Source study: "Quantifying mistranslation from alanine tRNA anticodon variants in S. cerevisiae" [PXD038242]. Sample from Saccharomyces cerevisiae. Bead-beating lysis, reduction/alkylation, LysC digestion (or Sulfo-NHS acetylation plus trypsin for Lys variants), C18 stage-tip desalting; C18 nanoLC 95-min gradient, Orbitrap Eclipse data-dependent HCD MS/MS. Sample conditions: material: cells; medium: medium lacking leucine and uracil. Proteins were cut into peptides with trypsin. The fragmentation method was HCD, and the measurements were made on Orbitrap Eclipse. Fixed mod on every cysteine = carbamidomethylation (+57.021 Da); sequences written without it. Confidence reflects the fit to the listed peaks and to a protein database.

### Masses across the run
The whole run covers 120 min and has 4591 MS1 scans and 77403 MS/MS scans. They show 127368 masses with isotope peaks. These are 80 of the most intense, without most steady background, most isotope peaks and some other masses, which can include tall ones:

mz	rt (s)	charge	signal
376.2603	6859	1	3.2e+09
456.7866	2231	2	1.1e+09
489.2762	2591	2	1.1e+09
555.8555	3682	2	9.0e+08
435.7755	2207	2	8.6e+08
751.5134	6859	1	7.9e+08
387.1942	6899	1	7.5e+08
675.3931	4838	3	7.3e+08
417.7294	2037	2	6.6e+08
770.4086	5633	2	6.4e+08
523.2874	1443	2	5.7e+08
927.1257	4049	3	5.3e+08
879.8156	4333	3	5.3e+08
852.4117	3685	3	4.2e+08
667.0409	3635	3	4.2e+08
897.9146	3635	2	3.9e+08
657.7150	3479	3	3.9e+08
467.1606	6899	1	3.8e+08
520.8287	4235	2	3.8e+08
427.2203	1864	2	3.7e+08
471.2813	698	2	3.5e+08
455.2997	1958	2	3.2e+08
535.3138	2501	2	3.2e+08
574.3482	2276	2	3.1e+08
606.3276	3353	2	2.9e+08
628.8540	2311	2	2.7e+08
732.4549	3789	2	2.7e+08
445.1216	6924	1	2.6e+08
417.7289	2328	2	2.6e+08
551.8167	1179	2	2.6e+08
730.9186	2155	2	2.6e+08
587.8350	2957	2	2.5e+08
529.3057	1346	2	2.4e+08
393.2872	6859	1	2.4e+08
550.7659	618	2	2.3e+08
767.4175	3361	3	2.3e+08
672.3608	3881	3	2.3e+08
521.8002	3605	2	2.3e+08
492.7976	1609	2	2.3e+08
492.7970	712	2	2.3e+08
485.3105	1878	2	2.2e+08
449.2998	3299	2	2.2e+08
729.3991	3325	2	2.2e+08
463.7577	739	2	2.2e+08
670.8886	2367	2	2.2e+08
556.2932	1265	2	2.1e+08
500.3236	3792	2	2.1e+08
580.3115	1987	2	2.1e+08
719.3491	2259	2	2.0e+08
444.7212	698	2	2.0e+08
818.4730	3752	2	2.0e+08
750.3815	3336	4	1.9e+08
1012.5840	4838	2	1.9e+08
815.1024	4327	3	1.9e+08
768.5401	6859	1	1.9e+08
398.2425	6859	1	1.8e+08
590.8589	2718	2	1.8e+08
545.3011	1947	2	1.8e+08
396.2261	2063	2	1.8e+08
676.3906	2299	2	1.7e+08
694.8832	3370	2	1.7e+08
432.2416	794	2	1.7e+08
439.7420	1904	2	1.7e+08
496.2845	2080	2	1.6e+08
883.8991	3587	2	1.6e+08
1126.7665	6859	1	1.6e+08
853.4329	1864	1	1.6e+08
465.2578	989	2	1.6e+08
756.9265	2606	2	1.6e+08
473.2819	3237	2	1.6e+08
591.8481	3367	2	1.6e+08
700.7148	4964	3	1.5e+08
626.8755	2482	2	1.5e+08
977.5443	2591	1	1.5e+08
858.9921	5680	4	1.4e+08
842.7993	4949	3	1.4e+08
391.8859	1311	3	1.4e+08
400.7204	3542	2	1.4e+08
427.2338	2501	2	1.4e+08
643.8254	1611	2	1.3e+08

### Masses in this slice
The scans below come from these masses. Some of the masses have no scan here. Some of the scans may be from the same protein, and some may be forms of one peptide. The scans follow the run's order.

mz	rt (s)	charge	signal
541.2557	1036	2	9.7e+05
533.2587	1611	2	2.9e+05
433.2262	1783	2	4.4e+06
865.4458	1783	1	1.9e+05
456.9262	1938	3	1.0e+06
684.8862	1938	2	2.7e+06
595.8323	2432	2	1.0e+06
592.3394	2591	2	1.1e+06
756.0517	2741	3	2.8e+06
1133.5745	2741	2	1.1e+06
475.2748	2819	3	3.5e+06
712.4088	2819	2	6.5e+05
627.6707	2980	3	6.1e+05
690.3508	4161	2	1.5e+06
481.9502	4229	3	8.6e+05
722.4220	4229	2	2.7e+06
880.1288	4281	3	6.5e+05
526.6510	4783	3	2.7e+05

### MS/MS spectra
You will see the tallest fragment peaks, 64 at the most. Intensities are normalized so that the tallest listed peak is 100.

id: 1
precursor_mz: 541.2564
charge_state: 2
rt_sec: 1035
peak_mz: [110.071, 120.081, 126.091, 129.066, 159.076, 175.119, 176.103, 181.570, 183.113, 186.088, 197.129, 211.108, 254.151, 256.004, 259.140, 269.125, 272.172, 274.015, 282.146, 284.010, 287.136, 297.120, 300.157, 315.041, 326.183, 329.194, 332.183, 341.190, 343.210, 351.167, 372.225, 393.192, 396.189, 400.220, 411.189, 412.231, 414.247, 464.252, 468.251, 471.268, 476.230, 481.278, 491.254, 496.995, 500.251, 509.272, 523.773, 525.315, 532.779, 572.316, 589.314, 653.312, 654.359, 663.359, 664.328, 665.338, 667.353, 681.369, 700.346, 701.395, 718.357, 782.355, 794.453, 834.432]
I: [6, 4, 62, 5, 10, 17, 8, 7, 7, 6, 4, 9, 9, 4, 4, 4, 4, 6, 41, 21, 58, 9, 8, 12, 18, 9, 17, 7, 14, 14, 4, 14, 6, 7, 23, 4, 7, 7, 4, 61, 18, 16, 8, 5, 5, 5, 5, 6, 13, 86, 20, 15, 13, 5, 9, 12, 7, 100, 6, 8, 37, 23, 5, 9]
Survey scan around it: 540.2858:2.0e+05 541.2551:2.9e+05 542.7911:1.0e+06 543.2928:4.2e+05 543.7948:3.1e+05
Top hit: EK[Acetyl]ELM[Oxidation]AM[Oxidation]R, probability 0.90
Peak identities:
| m/z | ion |
|---|---|
| 175.119 | y1 |
| 393.192 | y3 |
| 653.312 | y5 |
| 782.355 | y6 |
| 300.157 | b2 |
| 329.194 | y3-CH4SO |
| 476.230 | y4-CH4SO |
| 589.314 | y5-CH4SO |
| 718.357 | y6-CH4SO |
| 282.146 | b2-H2O |
| 411.189 | b3-H2O |
| 126.091 | immonium K(ac)-NH3 |

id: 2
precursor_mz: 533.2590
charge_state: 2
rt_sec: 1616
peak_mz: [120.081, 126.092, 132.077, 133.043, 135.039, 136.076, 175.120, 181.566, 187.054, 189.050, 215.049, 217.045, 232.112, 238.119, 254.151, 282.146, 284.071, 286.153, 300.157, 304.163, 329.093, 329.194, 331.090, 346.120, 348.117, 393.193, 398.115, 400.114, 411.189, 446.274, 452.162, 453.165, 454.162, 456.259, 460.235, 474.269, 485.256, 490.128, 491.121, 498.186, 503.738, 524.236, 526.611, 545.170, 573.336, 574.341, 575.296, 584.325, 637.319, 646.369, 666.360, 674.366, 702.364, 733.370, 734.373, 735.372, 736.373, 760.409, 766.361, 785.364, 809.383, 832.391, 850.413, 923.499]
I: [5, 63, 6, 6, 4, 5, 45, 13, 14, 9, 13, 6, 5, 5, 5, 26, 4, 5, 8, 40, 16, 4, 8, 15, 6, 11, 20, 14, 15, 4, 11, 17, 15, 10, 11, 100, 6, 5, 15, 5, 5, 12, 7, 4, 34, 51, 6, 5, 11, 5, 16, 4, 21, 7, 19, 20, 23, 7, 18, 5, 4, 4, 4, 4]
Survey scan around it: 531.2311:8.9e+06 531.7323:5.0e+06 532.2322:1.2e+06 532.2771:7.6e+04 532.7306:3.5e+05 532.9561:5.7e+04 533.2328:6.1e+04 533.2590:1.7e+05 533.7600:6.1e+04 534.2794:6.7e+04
Against scan 1, this peptide measures about 15.99 Da lighter. Shared peaks include scan 1's b2, y1 and y3. Moved by the same mass: that scan's y5 to 637.319, y6 to 766.361.
Top hit: EK[Acetyl]ELMAM[Oxidation]R, probability 0.90; EK[Acetyl]ELM[Oxidation]AMR, probability 0.05
Peak identities (top candidate):
| m/z | ion |
|---|---|
| 175.120 | y1 |
| 393.193 | y3 |
| 524.236 | y4 |
| 637.319 | y5 |
| 766.361 | y6 |
| 300.157 | b2 |
| 329.194 | y3-CH4SO |
| 460.235 | y4-CH4SO |
| 702.364 | y6-CH4SO |
| 282.146 | b2-H2O |
| 411.189 | b3-H2O |
| 126.092 | immonium K(ac)-NH3 |

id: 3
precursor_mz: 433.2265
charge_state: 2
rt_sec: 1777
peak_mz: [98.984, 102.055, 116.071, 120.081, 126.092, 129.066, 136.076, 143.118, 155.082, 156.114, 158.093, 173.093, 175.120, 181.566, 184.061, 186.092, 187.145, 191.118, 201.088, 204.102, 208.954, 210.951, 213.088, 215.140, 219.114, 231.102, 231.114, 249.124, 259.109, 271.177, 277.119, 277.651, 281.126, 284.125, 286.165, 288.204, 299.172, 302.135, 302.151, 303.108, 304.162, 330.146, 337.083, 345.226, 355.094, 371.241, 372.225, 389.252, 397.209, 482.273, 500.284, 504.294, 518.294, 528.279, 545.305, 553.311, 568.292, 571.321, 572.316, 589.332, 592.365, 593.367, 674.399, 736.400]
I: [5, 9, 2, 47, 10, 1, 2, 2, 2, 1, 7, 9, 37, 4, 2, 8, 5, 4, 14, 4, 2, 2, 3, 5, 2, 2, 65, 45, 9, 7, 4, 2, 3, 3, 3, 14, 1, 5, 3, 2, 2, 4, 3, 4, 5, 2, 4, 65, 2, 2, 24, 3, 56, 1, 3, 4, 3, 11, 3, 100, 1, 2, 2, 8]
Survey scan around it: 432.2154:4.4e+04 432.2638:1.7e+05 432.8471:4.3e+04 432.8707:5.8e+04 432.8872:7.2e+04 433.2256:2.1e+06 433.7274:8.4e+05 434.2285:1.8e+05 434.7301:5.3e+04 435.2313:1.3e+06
Top hit: EFAETLR, probability 0.99
Peak identities:
| m/z | ion |
|---|---|
| 175.120 | y1 |
| 288.204 | y2 |
| 389.252 | y3 |
| 518.294 | y4 |
| 589.332 | y5 |
| 736.400 | y6 |
| 277.119 | b2 |
| 158.093 | y1-NH3 |
| 271.177 | y2-NH3 |
| 371.241 | y3-H2O |
| 372.225 | y3-NH3 |
| 500.284 | y4-H2O |
| 571.321 | y5-H2O |
| 286.165 | y5-H2O^2 |
| 259.109 | b2-H2O |
| 330.146 | b3-H2O |
| 102.055 | a1 |
| 249.124 | a2 |
| 173.093 | internal-AE-CO |
| 187.145 | internal-TL-CO |
| 191.118 | internal-FA-CO |
| 201.088 | internal-AE |
| 215.140 | internal-TL |
| 219.114 | internal-FA |
| 284.125 | internal-AET-H2O |
| 302.135 | internal-AET |
| 120.081 | immonium F |

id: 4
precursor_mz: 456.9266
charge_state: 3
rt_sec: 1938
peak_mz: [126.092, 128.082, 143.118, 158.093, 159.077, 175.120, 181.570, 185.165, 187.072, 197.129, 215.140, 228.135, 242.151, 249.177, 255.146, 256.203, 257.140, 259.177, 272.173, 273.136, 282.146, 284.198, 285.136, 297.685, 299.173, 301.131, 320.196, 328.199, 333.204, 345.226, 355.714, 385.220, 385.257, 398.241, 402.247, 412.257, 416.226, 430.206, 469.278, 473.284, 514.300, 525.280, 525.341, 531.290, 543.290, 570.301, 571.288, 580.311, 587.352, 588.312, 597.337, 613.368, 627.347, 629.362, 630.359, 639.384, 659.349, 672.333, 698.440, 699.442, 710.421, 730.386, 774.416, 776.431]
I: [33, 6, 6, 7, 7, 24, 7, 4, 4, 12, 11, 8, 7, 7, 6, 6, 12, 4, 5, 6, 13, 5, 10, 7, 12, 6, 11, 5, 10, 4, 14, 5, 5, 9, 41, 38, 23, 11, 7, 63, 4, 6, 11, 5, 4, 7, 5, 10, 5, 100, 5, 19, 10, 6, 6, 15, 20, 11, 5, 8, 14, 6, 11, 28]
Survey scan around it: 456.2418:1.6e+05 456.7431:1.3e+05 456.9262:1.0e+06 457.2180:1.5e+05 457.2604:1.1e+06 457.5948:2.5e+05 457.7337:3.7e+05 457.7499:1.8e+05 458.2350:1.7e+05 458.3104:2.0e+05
Top hit: IQK[Acetyl]LNAADAGK[Acetyl]R, probability 0.85
Peak identities:
| m/z | ion |
|---|---|
| 175.120 | y1 |
| 345.226 | y2 |
| 402.247 | y3 |
| 473.284 | y4 |
| 588.312 | y5 |
| 659.349 | y6 |
| 730.386 | y7 |
| 242.151 | b2 |
| 412.257 | b3 |
| 525.341 | b4 |
| 639.384 | b5 |
| 320.196 | b5^2 |
| 710.421 | b6 |
| 355.714 | b6^2 |
| 158.093 | y1-NH3 |
| 328.199 | y2-NH3 |
| 385.220 | y3-NH3 |
| 570.301 | y5-H2O |
| 571.288 | y5-NH3 |
| 159.077 | internal-AD-CO |
| 187.072 | internal-AD |
| 228.135 | internal-LN |
| 256.203 | internal-K[Acetyl]L-CO |
| 284.198 | internal-K[Acetyl]L |
| 299.173 | internal-QK[Acetyl] |
| 398.241 | internal-K[Acetyl]LN |
| 469.278 | internal-K[Acetyl]LNA |
| 126.092 | immonium K(ac)-NH3 |
| 143.118 | immonium K(ac) |

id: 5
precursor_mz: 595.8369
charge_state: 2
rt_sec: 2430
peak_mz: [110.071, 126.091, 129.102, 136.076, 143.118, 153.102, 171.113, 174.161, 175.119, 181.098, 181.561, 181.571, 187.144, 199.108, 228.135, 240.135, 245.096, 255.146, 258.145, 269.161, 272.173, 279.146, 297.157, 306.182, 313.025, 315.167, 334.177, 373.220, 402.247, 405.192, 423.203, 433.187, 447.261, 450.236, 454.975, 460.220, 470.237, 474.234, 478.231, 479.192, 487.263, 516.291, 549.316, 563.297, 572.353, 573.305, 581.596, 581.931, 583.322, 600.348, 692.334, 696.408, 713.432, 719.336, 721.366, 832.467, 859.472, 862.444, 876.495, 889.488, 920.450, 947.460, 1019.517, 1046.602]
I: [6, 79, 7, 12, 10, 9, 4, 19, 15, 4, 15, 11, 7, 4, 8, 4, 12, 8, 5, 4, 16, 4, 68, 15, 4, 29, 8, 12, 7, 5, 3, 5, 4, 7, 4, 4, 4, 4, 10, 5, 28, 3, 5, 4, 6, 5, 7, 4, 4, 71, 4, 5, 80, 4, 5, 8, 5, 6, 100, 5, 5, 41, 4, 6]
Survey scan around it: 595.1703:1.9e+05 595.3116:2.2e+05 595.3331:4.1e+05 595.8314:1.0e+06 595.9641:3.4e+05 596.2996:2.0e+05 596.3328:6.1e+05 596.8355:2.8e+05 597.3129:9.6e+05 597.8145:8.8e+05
Top hit: GSK[Acetyl]YILNTPR, probability 0.90
Peak identities:
| m/z | ion |
|---|---|
| 175.119 | y1 |
| 272.173 | y2 |
| 373.220 | y3 |
| 487.263 | y4 |
| 600.348 | y5 |
| 713.432 | y6 |
| 876.495 | y7 |
| 1046.602 | y8 |
| 315.167 | b3 |
| 478.231 | b4 |
| 255.146 | y2-NH3 |
| 470.237 | y4-NH3 |
| 583.322 | y5-NH3 |
| 696.408 | y6-NH3 |
| 859.472 | y7-NH3 |
| 297.157 | b3-H2O |
| 460.220 | b4-H2O |
| 573.305 | b5-H2O |
| 450.236 | a4 |
| 171.113 | internal-TP-CO |
| 181.098 | internal-TP-H2O |
| 199.108 | internal-TP |
| 228.135 | internal-LN |
| 240.135 | internal-SK[Acetyl]-H2O |
| 258.145 | internal-SK[Acetyl] |
| 306.182 | internal-K[Acetyl]Y-CO |
| 334.177 | internal-K[Acetyl]Y |
| 447.261 | internal-K[Acetyl]YI |
| 126.091 | immonium K(ac)-NH3 |
| 136.076 | immonium Y |
| 143.118 | immonium K(ac) |

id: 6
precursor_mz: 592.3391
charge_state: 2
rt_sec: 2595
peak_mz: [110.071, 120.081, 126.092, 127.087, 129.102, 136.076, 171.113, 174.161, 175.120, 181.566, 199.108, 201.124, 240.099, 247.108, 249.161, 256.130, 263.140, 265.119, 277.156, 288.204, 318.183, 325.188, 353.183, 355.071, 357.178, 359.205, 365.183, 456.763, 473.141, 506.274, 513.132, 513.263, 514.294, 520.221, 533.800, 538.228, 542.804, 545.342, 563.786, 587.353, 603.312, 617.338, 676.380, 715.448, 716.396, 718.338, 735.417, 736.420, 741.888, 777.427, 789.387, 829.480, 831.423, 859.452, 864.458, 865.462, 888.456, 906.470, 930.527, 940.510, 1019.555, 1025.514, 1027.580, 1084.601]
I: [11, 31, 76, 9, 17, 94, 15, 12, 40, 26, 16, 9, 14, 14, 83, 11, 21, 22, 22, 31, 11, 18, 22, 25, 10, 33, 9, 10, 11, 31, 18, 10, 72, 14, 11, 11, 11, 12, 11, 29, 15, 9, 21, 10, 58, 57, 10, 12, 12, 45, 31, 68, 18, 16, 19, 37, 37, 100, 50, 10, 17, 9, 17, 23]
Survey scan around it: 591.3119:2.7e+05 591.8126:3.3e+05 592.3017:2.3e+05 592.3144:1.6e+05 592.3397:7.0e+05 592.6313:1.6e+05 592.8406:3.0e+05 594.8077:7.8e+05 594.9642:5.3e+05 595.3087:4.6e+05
Top hit: VGPTLEK[Acetyl]EIR, probability 0.99
Peak identities:
| m/z | ion |
|---|---|
| 175.120 | y1 |
| 288.204 | y2 |
| 587.353 | y4 |
| 716.396 | y5 |
| 829.480 | y6 |
| 930.527 | y7 |
| 1027.580 | y8 |
| 514.294 | y8^2 |
| 1084.601 | y9 |
| 542.804 | y9^2 |
| 456.763 | y7-H2O^2 |
| 533.800 | y9-H2O^2 |
| 129.102 | a2 |
| 256.130 | internal-GPT |
| 126.092 | immonium K(ac)-NH3 |

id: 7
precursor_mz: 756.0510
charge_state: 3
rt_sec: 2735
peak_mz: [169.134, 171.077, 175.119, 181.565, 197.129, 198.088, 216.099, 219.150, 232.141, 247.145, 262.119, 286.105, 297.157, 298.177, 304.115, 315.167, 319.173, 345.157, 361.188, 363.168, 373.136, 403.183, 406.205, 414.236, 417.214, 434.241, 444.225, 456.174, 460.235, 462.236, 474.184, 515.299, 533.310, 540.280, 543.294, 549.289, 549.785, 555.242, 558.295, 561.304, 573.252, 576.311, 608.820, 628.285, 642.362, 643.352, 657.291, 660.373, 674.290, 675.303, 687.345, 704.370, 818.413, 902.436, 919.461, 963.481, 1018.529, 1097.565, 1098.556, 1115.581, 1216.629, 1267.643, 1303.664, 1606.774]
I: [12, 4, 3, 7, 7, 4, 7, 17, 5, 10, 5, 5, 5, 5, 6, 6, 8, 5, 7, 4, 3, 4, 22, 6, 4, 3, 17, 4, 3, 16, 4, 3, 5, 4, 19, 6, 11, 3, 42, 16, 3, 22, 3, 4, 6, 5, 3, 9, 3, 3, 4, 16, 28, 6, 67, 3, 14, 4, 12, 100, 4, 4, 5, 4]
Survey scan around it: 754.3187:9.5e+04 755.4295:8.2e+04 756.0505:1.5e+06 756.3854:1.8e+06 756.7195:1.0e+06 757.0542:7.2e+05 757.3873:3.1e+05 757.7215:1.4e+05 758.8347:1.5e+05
Top hit: VFNTVVSTDSTPVTNQK[Acetyl]SSGR, probability 0.99
Peak identities:
| m/z | ion |
|---|---|
| 175.119 | y1 |
| 232.141 | y2 |
| 319.173 | y3 |
| 406.205 | y4 |
| 576.311 | y5 |
| 704.370 | y6 |
| 818.413 | y7 |
| 919.461 | y8 |
| 460.235 | y8^2 |
| 1018.529 | y9 |
| 1115.581 | y10 |
| 558.295 | y10^2 |
| 1216.629 | y11 |
| 608.820 | y11^2 |
| 1303.664 | y12 |
| 1606.774 | y15 |
| 247.145 | b2 |
| 361.188 | b3 |
| 462.236 | b4 |
| 561.304 | b5 |
| 660.373 | b6 |
| 963.481 | b9 |
| 687.345 | y6-NH3 |
| 902.436 | y8-NH3 |
| 1097.565 | y10-H2O |
| 1098.556 | y10-NH3 |
| 549.289 | y10-H2O^2 |
| 549.785 | y10-NH3^2 |
| 444.225 | b4-H2O |
| 543.294 | b5-H2O |
| 642.362 | b6-H2O |
| 643.352 | b6-NH3 |
| 219.150 | a2 |
| 434.241 | a4 |
| 533.310 | a5 |
| 169.134 | internal-PV-CO |
| 197.129 | internal-PV |
| 198.088 | internal-NT-H2O |
| 216.099 | internal-NT |
| 262.119 | internal-FN |
| 286.105 | internal-STD-H2O |
| 297.157 | internal-NTV-H2O |
| 298.177 | internal-TPV |
| 304.115 | internal-STD |
| 315.167 | internal-NTV |
| 345.157 | internal-FNT-H2O |
| 363.168 | internal-FNT |
| 403.183 | internal-VSTD |
| 414.236 | internal-NTVV |
| 540.280 | internal-PVTNQ |

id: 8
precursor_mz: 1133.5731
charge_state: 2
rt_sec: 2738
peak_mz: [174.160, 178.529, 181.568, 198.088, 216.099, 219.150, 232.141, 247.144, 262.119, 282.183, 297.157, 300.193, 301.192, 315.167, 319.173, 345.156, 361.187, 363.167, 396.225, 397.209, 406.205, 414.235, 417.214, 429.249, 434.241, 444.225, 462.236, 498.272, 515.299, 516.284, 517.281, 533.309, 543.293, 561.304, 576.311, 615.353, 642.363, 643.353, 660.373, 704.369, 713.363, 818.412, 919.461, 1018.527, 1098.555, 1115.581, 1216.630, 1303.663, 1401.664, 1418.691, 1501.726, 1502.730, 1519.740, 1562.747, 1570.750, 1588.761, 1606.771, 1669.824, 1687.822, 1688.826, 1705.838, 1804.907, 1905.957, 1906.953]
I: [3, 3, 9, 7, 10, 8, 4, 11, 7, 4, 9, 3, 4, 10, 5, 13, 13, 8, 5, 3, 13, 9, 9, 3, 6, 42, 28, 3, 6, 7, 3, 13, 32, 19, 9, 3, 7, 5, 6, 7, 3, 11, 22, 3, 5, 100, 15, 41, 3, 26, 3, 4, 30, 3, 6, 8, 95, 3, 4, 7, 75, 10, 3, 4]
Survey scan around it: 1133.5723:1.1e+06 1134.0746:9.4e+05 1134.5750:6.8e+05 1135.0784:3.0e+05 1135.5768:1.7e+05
Same neutral mass as scan 7, in a different charge state and at about the same time. Recurring here: that scan's y6, y7, y8, y9, y10, y11, y12 and y15.
Top hit: VFNTVVSTDSTPVTNQK[Acetyl]SSGR, probability 0.99
Peak identities:
| m/z | ion |
|---|---|
| 232.141 | y2 |
| 319.173 | y3 |
| 406.205 | y4 |
| 576.311 | y5 |
| 704.369 | y6 |
| 818.412 | y7 |
| 919.461 | y8 |
| 1018.527 | y9 |
| 1115.581 | y10 |
| 1216.630 | y11 |
| 1303.663 | y12 |
| 1418.691 | y13 |
| 1519.740 | y14 |
| 1606.771 | y15 |
| 1705.838 | y16 |
| 1804.907 | y17 |
| 1905.957 | y18 |
| 247.144 | b2 |
| 361.187 | b3 |
| 462.236 | b4 |
| 561.304 | b5 |
| 660.373 | b6 |
| 1098.555 | y10-NH3 |
| 1401.664 | y13-NH3 |
| 1501.726 | y14-H2O |
| 1588.761 | y15-H2O |
| 1687.822 | y16-H2O |
| 1688.826 | y16-NH3 |
| 444.225 | b4-H2O |
| 543.293 | b5-H2O |
| 642.363 | b6-H2O |
| 643.353 | b6-NH3 |
| 219.150 | a2 |
| 434.241 | a4 |
| 533.309 | a5 |
| 198.088 | internal-NT-H2O |
| 216.099 | internal-NT |
| 262.119 | internal-FN |
| 282.183 | internal-TVV-H2O |
| 297.157 | internal-NTV-H2O |
| 300.193 | internal-TVV |
| 315.167 | internal-NTV |
| 345.156 | internal-FNT-H2O |
| 363.167 | internal-FNT |
| 414.235 | internal-NTVV |
| 1502.730 | y14-H2O 13C |
| 1906.953 | y18 13C |

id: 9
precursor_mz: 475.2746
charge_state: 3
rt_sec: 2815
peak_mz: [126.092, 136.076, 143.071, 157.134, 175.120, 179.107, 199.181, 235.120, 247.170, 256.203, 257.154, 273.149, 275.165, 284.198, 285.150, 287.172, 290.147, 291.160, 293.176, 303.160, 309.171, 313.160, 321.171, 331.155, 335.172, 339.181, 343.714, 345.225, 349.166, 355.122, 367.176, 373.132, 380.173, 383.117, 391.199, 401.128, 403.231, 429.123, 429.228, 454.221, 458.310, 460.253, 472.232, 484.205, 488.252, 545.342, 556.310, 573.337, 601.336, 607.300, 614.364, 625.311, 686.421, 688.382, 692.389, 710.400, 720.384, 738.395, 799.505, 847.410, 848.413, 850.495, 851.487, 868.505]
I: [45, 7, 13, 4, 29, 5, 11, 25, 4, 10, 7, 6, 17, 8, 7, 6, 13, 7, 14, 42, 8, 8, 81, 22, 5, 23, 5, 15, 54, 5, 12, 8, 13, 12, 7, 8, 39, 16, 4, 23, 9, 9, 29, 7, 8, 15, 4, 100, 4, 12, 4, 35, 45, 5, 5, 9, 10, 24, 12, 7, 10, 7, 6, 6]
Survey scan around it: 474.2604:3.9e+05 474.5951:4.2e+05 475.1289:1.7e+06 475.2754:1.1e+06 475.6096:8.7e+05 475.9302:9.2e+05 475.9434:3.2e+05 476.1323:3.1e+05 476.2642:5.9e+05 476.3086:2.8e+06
Top hit: HPYGK[Acetyl]LIK[Acetyl]IDR, probability 0.90
Peak identities:
| m/z | ion |
|---|---|
| 175.120 | y1 |
| 290.147 | y2 |
| 403.231 | y3 |
| 573.337 | y4 |
| 287.172 | y4^2 |
| 686.421 | y5 |
| 343.714 | y5^2 |
| 799.505 | y6 |
| 235.120 | b2 |
| 625.311 | b5 |
| 313.160 | b5^2 |
| 738.395 | b6 |
| 851.487 | b7 |
| 556.310 | y4-NH3 |
| 380.173 | b3-H2O |
| 607.300 | b5-H2O |
| 720.384 | b6-H2O |
| 710.400 | a6 |
| 391.199 | internal-YGK[Acetyl] |
| 488.252 | internal-PYGK[Acetyl] |
| 601.336 | internal-PYGK[Acetyl]L |
| 126.092 | immonium K(ac)-NH3 |
| 136.076 | immonium Y |

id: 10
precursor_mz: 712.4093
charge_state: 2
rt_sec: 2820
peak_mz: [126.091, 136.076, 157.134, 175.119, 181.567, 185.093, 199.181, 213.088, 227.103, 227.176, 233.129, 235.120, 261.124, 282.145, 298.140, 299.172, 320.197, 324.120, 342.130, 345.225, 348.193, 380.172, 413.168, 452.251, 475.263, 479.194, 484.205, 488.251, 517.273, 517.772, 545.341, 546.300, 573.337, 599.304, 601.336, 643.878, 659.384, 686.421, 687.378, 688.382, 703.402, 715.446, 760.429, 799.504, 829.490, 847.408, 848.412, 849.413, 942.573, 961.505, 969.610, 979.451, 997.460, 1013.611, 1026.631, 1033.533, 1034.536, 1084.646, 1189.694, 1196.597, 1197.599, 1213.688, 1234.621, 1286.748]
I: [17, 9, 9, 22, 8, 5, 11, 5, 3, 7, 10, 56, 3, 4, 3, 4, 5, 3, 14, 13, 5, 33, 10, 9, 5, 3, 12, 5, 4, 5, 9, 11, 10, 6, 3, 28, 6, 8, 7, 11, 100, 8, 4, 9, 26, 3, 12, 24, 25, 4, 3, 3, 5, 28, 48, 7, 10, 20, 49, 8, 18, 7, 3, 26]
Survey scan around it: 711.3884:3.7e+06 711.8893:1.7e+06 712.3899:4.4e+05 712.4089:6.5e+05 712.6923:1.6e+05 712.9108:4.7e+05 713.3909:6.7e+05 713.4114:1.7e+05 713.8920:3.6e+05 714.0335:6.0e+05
The same neutral mass as scan 9, in a different charge state and at about the same time. Shared peaks include scan 9's b2, y1, y4, y5 and y6.
Top hit: HPYGK[Acetyl]LIK[Acetyl]IDR, probability 0.90
Peak identities:
| m/z | ion |
|---|---|
| 175.119 | y1 |
| 573.337 | y4 |
| 686.421 | y5 |
| 799.504 | y6 |
| 969.610 | y7 |
| 1026.631 | y8 |
| 1189.694 | y9 |
| 1286.748 | y10 |
| 643.878 | y10^2 |
| 235.120 | b2 |
| 380.172 | b3-H2O |
| 703.402 | precursor-H2O^2 |
| 199.181 | internal-LI-CO |
| 227.176 | internal-LI |
| 233.129 | internal-PY-CO |
| 261.124 | internal-PY |
| 488.251 | internal-PYGK[Acetyl] |
| 601.336 | internal-PYGK[Acetyl]L |
| 126.091 | immonium K(ac)-NH3 |
| 136.076 | immonium Y |

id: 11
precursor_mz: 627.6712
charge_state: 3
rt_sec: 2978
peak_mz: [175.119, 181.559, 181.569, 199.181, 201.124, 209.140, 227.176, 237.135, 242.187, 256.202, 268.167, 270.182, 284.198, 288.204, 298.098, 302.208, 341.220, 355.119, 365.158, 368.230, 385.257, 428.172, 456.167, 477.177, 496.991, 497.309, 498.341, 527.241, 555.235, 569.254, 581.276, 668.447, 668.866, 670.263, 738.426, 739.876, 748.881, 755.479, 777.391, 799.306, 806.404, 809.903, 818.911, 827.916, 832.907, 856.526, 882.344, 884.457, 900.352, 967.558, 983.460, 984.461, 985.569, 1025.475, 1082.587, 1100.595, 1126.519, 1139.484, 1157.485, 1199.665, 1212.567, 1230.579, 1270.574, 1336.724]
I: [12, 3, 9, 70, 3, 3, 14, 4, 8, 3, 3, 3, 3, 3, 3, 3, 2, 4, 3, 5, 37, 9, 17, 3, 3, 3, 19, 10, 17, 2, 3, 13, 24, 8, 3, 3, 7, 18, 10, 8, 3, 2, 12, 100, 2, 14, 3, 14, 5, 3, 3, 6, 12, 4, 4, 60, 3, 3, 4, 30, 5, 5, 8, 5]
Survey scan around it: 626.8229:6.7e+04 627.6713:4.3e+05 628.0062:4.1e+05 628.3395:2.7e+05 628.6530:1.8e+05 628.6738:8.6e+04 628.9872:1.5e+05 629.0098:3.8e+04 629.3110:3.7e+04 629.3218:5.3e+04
Top hit: LITGCHVDETSK[Acetyl]LPLR, probability 0.99
Peak identities:
| m/z | ion |
|---|---|
| 175.119 | y1 |
| 288.204 | y2 |
| 385.257 | y3 |
| 498.341 | y4 |
| 668.447 | y5 |
| 755.479 | y6 |
| 856.526 | y7 |
| 985.569 | y8 |
| 1100.595 | y9 |
| 1199.665 | y10 |
| 1336.724 | y11 |
| 668.866 | y11^2 |
| 777.391 | y13^2 |
| 827.916 | y14^2 |
| 884.457 | y15^2 |
| 227.176 | b2 |
| 1025.475 | b9 |
| 1126.519 | b10 |
| 748.881 | b13^2 |
| 368.230 | y3-NH3 |
| 967.558 | y8-H2O |
| 1082.587 | y9-H2O |
| 818.911 | y14-H2O^2 |
| 739.876 | b13-H2O^2 |
| 199.181 | a2 |
| 209.140 | internal-HV-CO |
| 237.135 | internal-HV |
| 256.202 | internal-K[Acetyl]L-CO |
| 284.198 | internal-K[Acetyl]L |
| 298.098 | internal-CH |
| 355.119 | internal-GCH |
| 456.167 | internal-TGCH |

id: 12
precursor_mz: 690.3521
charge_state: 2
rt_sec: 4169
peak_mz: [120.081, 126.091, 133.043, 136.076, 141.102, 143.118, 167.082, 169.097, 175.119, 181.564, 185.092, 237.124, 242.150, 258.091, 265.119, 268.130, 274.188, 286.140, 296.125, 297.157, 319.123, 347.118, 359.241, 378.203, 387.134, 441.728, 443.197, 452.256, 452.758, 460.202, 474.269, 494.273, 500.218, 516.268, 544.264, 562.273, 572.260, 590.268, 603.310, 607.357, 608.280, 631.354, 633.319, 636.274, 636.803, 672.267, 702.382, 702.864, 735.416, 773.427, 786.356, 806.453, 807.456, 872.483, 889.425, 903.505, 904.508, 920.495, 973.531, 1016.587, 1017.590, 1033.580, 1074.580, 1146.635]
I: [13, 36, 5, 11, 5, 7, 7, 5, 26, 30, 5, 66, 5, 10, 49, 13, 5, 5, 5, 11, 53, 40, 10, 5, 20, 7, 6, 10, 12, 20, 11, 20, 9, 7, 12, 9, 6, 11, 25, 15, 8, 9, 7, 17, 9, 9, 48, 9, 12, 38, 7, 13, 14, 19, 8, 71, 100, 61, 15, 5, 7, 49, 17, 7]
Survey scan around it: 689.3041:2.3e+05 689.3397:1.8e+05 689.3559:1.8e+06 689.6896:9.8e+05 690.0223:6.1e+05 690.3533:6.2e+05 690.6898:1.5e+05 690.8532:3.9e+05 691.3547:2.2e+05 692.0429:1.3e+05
Top hit: CWLFAATNQLR, probability 0.99
Peak identities:
| m/z | ion |
|---|---|
| 175.119 | y1 |
| 631.354 | y5 |
| 773.427 | y7 |
| 920.495 | y8 |
| 1033.580 | y9 |
| 347.118 | b2 |
| 460.202 | b3 |
| 133.043 | a1 |
| 319.123 | a2 |
| 120.081 | immonium F |

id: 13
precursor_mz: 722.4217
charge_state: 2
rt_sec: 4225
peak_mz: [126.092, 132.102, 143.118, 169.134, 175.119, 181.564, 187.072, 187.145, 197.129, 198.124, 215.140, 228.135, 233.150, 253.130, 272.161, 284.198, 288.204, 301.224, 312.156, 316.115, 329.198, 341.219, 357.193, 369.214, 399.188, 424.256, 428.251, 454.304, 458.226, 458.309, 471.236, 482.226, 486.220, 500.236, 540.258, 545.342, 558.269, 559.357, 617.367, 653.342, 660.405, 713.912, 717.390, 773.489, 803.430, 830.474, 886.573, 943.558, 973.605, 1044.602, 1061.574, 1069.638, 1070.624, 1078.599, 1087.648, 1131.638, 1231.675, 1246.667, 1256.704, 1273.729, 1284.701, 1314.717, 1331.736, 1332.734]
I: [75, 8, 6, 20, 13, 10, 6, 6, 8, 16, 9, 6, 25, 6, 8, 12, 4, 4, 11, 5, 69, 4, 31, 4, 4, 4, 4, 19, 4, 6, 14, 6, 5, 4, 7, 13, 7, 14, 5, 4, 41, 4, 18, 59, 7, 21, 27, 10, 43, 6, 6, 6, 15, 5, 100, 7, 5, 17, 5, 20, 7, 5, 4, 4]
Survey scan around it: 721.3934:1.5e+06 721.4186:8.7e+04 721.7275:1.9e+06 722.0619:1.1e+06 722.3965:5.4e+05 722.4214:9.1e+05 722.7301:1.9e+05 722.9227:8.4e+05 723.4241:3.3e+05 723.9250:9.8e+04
Top hit: K[Acetyl]WNSLLTTK[Acetyl]LR, probability 0.90
Peak identities:
| m/z | ion |
|---|---|
| 175.119 | y1 |
| 288.204 | y2 |
| 458.309 | y3 |
| 559.357 | y4 |
| 660.405 | y5 |
| 773.489 | y6 |
| 886.573 | y7 |
| 973.605 | y8 |
| 1087.648 | y9 |
| 1273.729 | y10 |
| 357.193 | b2 |
| 471.236 | b3 |
| 558.269 | b4 |
| 1069.638 | y9-H2O |
| 1070.624 | y9-NH3 |
| 1256.704 | y10-NH3 |
| 540.258 | b4-H2O |
| 653.342 | b5-H2O |
| 143.118 | a1 |
| 329.198 | a2 |
| 713.912 | precursor-NH3^2 |
| 187.145 | internal-LT-CO |
| 197.129 | internal-LT-H2O |
| 215.140 | internal-LT |
| 272.161 | internal-TK[Acetyl] |
| 284.198 | internal-K[Acetyl]L |
| 428.251 | internal-NSLL |
| 126.092 | immonium K(ac)-NH3 |

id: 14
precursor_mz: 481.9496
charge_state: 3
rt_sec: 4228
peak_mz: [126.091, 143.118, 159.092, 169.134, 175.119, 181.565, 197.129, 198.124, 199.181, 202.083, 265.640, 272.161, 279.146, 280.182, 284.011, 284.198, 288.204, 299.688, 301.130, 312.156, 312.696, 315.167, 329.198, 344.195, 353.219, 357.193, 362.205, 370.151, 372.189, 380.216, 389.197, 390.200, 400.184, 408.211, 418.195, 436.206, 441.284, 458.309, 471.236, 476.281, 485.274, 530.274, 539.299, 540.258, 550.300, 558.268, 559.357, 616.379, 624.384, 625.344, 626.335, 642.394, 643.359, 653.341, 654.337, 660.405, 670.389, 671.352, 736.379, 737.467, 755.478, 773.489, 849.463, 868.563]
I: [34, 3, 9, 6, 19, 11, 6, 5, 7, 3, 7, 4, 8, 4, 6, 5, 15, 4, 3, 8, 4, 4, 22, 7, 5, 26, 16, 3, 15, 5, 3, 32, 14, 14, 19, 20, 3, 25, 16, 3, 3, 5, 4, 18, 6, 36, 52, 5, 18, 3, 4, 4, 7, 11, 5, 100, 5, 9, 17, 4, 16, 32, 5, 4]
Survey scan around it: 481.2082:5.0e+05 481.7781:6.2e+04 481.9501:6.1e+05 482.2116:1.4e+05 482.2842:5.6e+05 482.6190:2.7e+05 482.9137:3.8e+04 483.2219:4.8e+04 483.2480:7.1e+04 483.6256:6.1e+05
Same neutral mass as scan 13, in a different charge state and at about the same time. The peaks in common include scan 13's b3, b4, y1, y2, y3, y4, y5 and y6.
Top hit: K[Acetyl]WNSLLTTK[Acetyl]LR, probability 0.90
Peak identities:
| m/z | ion |
|---|---|
| 175.119 | y1 |
| 288.204 | y2 |
| 458.309 | y3 |
| 559.357 | y4 |
| 280.182 | y4^2 |
| 660.405 | y5 |
| 773.489 | y6 |
| 357.193 | b2 |
| 471.236 | b3 |
| 558.268 | b4 |
| 671.352 | b5 |
| 441.284 | y3-NH3 |
| 642.394 | y5-H2O |
| 755.478 | y6-H2O |
| 868.563 | y7-H2O |
| 540.258 | b4-H2O |
| 653.341 | b5-H2O |
| 143.118 | a1 |
| 329.198 | a2 |
| 530.274 | a4 |
| 643.359 | a5 |
| 202.083 | internal-NS |
| 272.161 | internal-TK[Acetyl] |
| 284.198 | internal-K[Acetyl]L |
| 301.130 | internal-WN |
| 315.167 | internal-NSL |
| 126.091 | immonium K(ac)-NH3 |
| 159.092 | immonium W |

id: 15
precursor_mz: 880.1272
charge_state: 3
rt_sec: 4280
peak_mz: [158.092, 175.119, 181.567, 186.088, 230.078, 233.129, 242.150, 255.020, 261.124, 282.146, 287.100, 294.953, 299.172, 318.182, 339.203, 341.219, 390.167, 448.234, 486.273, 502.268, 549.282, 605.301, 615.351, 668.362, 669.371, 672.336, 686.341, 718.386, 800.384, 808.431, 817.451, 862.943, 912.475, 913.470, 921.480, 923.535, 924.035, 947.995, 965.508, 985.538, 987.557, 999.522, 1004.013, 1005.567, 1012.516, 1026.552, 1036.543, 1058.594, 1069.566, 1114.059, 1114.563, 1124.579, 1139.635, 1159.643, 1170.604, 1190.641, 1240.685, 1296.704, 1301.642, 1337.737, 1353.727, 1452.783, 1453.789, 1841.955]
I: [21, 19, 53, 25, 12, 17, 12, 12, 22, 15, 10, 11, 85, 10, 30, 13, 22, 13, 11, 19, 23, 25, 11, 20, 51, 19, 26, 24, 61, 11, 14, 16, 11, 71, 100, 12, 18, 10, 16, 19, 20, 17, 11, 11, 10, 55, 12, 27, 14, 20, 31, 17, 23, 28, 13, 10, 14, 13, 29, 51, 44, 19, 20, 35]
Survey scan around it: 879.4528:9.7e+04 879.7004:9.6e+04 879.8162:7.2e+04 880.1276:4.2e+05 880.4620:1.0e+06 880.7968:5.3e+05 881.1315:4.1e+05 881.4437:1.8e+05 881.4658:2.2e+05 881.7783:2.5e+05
Top hit: YPIQIEK[Acetyl]ASNDPTLLLNHTCLR, probability 0.99
Peak identities:
| m/z | ion |
|---|---|
| 175.119 | y1 |
| 448.234 | y3 |
| 549.282 | y4 |
| 686.341 | y5 |
| 800.384 | y6 |
| 913.470 | y7 |
| 1026.552 | y8 |
| 1139.635 | y9 |
| 1240.685 | y10 |
| 1337.737 | y11 |
| 669.371 | y11^2 |
| 862.943 | y15^2 |
| 947.995 | y16^2 |
| 1012.516 | y17^2 |
| 261.124 | b2 |
| 502.268 | b4 |
| 615.351 | b5 |
| 985.538 | b8 |
| 1301.642 | b11 |
| 158.092 | y1-NH3 |
| 1124.579 | y19-NH3^2 |
| 1036.543 | b18-H2O^2 |
| 233.129 | a2 |
| 230.078 | internal-ND |
| 242.150 | internal-IQ |
| 339.203 | internal-PIQ |
| 341.219 | internal-LLN |

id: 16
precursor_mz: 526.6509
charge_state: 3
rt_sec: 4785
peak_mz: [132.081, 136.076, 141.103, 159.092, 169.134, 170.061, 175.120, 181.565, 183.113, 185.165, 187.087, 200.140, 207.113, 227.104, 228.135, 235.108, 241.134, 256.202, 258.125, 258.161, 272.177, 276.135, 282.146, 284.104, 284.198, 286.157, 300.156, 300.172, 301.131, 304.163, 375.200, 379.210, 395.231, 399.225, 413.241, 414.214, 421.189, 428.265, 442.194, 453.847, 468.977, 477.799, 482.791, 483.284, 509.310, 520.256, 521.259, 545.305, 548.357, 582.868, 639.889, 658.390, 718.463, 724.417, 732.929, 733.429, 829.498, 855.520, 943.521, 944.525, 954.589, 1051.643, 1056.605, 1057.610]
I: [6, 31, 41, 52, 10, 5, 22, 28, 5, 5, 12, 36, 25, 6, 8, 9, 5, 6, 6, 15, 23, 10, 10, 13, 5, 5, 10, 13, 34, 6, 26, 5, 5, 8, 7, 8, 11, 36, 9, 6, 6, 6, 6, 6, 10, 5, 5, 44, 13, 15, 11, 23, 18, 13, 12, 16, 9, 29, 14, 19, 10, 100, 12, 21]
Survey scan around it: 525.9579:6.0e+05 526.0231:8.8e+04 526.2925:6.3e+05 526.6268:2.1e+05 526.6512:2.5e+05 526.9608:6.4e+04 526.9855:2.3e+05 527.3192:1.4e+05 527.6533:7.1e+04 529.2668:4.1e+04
Top hit: IWNIPVHK[Acetyl]FLLR, probability 0.99
Peak identities:
| m/z | ion |
|---|---|
| 175.120 | y1 |
| 548.357 | y4 |
| 718.463 | y5 |
| 855.520 | y6 |
| 428.265 | y6^2 |
| 954.589 | y7 |
| 477.799 | y7^2 |
| 1051.643 | y8 |
| 582.868 | y9^2 |
| 639.889 | y10^2 |
| 732.929 | y11^2 |
| 300.172 | b2 |
| 414.214 | b3 |
| 724.417 | y11-NH3^2 |
| 272.177 | a2 |
| 159.092 | immonium W |
| 733.429 | y11^2 13C |

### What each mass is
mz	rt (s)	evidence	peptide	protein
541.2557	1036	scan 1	EK[Acetyl]ELM[Oxidation]AM[Oxidation]R	ARE2
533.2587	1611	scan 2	EK[Acetyl]ELMAM[Oxidation]R (site uncertain)	ARE2
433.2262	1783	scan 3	EFAETLR	LAP3
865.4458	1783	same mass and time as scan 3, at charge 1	EFAETLR	LAP3
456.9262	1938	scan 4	IQK[Acetyl]LNAADAGK[Acetyl]R	ARE2
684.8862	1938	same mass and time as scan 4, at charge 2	IQK[Acetyl]LNAADAGK[Acetyl]R	ARE2
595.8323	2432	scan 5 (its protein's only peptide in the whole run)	GSK[Acetyl]YILNTPR	PTC7 (rests on one peptide)
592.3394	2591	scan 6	VGPTLEK[Acetyl]EIR	ARE2
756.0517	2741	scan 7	VFNTVVSTDSTPVTNQK[Acetyl]SSGR	LAP3
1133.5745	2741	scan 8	VFNTVVSTDSTPVTNQK[Acetyl]SSGR	LAP3
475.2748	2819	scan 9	HPYGK[Acetyl]LIK[Acetyl]IDR	LAP3
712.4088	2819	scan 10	HPYGK[Acetyl]LIK[Acetyl]IDR	LAP3
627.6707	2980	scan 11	LITGCHVDETSK[Acetyl]LPLR	LAP3
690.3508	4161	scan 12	CWLFAATNQLR	LAP3
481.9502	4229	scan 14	K[Acetyl]WNSLLTTK[Acetyl]LR	LAP3
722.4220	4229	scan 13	K[Acetyl]WNSLLTTK[Acetyl]LR	LAP3
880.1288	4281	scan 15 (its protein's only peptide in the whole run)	YPIQIEK[Acetyl]ASNDPTLLLNHTCLR	GLO1 (rests on one peptide)
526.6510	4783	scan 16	IWNIPVHK[Acetyl]FLLR	ARE2

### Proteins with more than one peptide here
- Scans 1, 2, 4, 6 and 16: 4 peptides of Sterol O-acyltransferase 2 (ARE2, P53629). These scans cover residues 16-27, 148-157, 160-167 and 539-550 of its 642 residues.
- Scans 3, 7, 8, 9, 10, 11, 12, 13 and 14: 6 peptides of Cysteine proteinase 1, mitochondrial (LAP3, Q01532). These scans cover residues 81-112, 204-221, 306-316 and 401-416 of its 483 residues.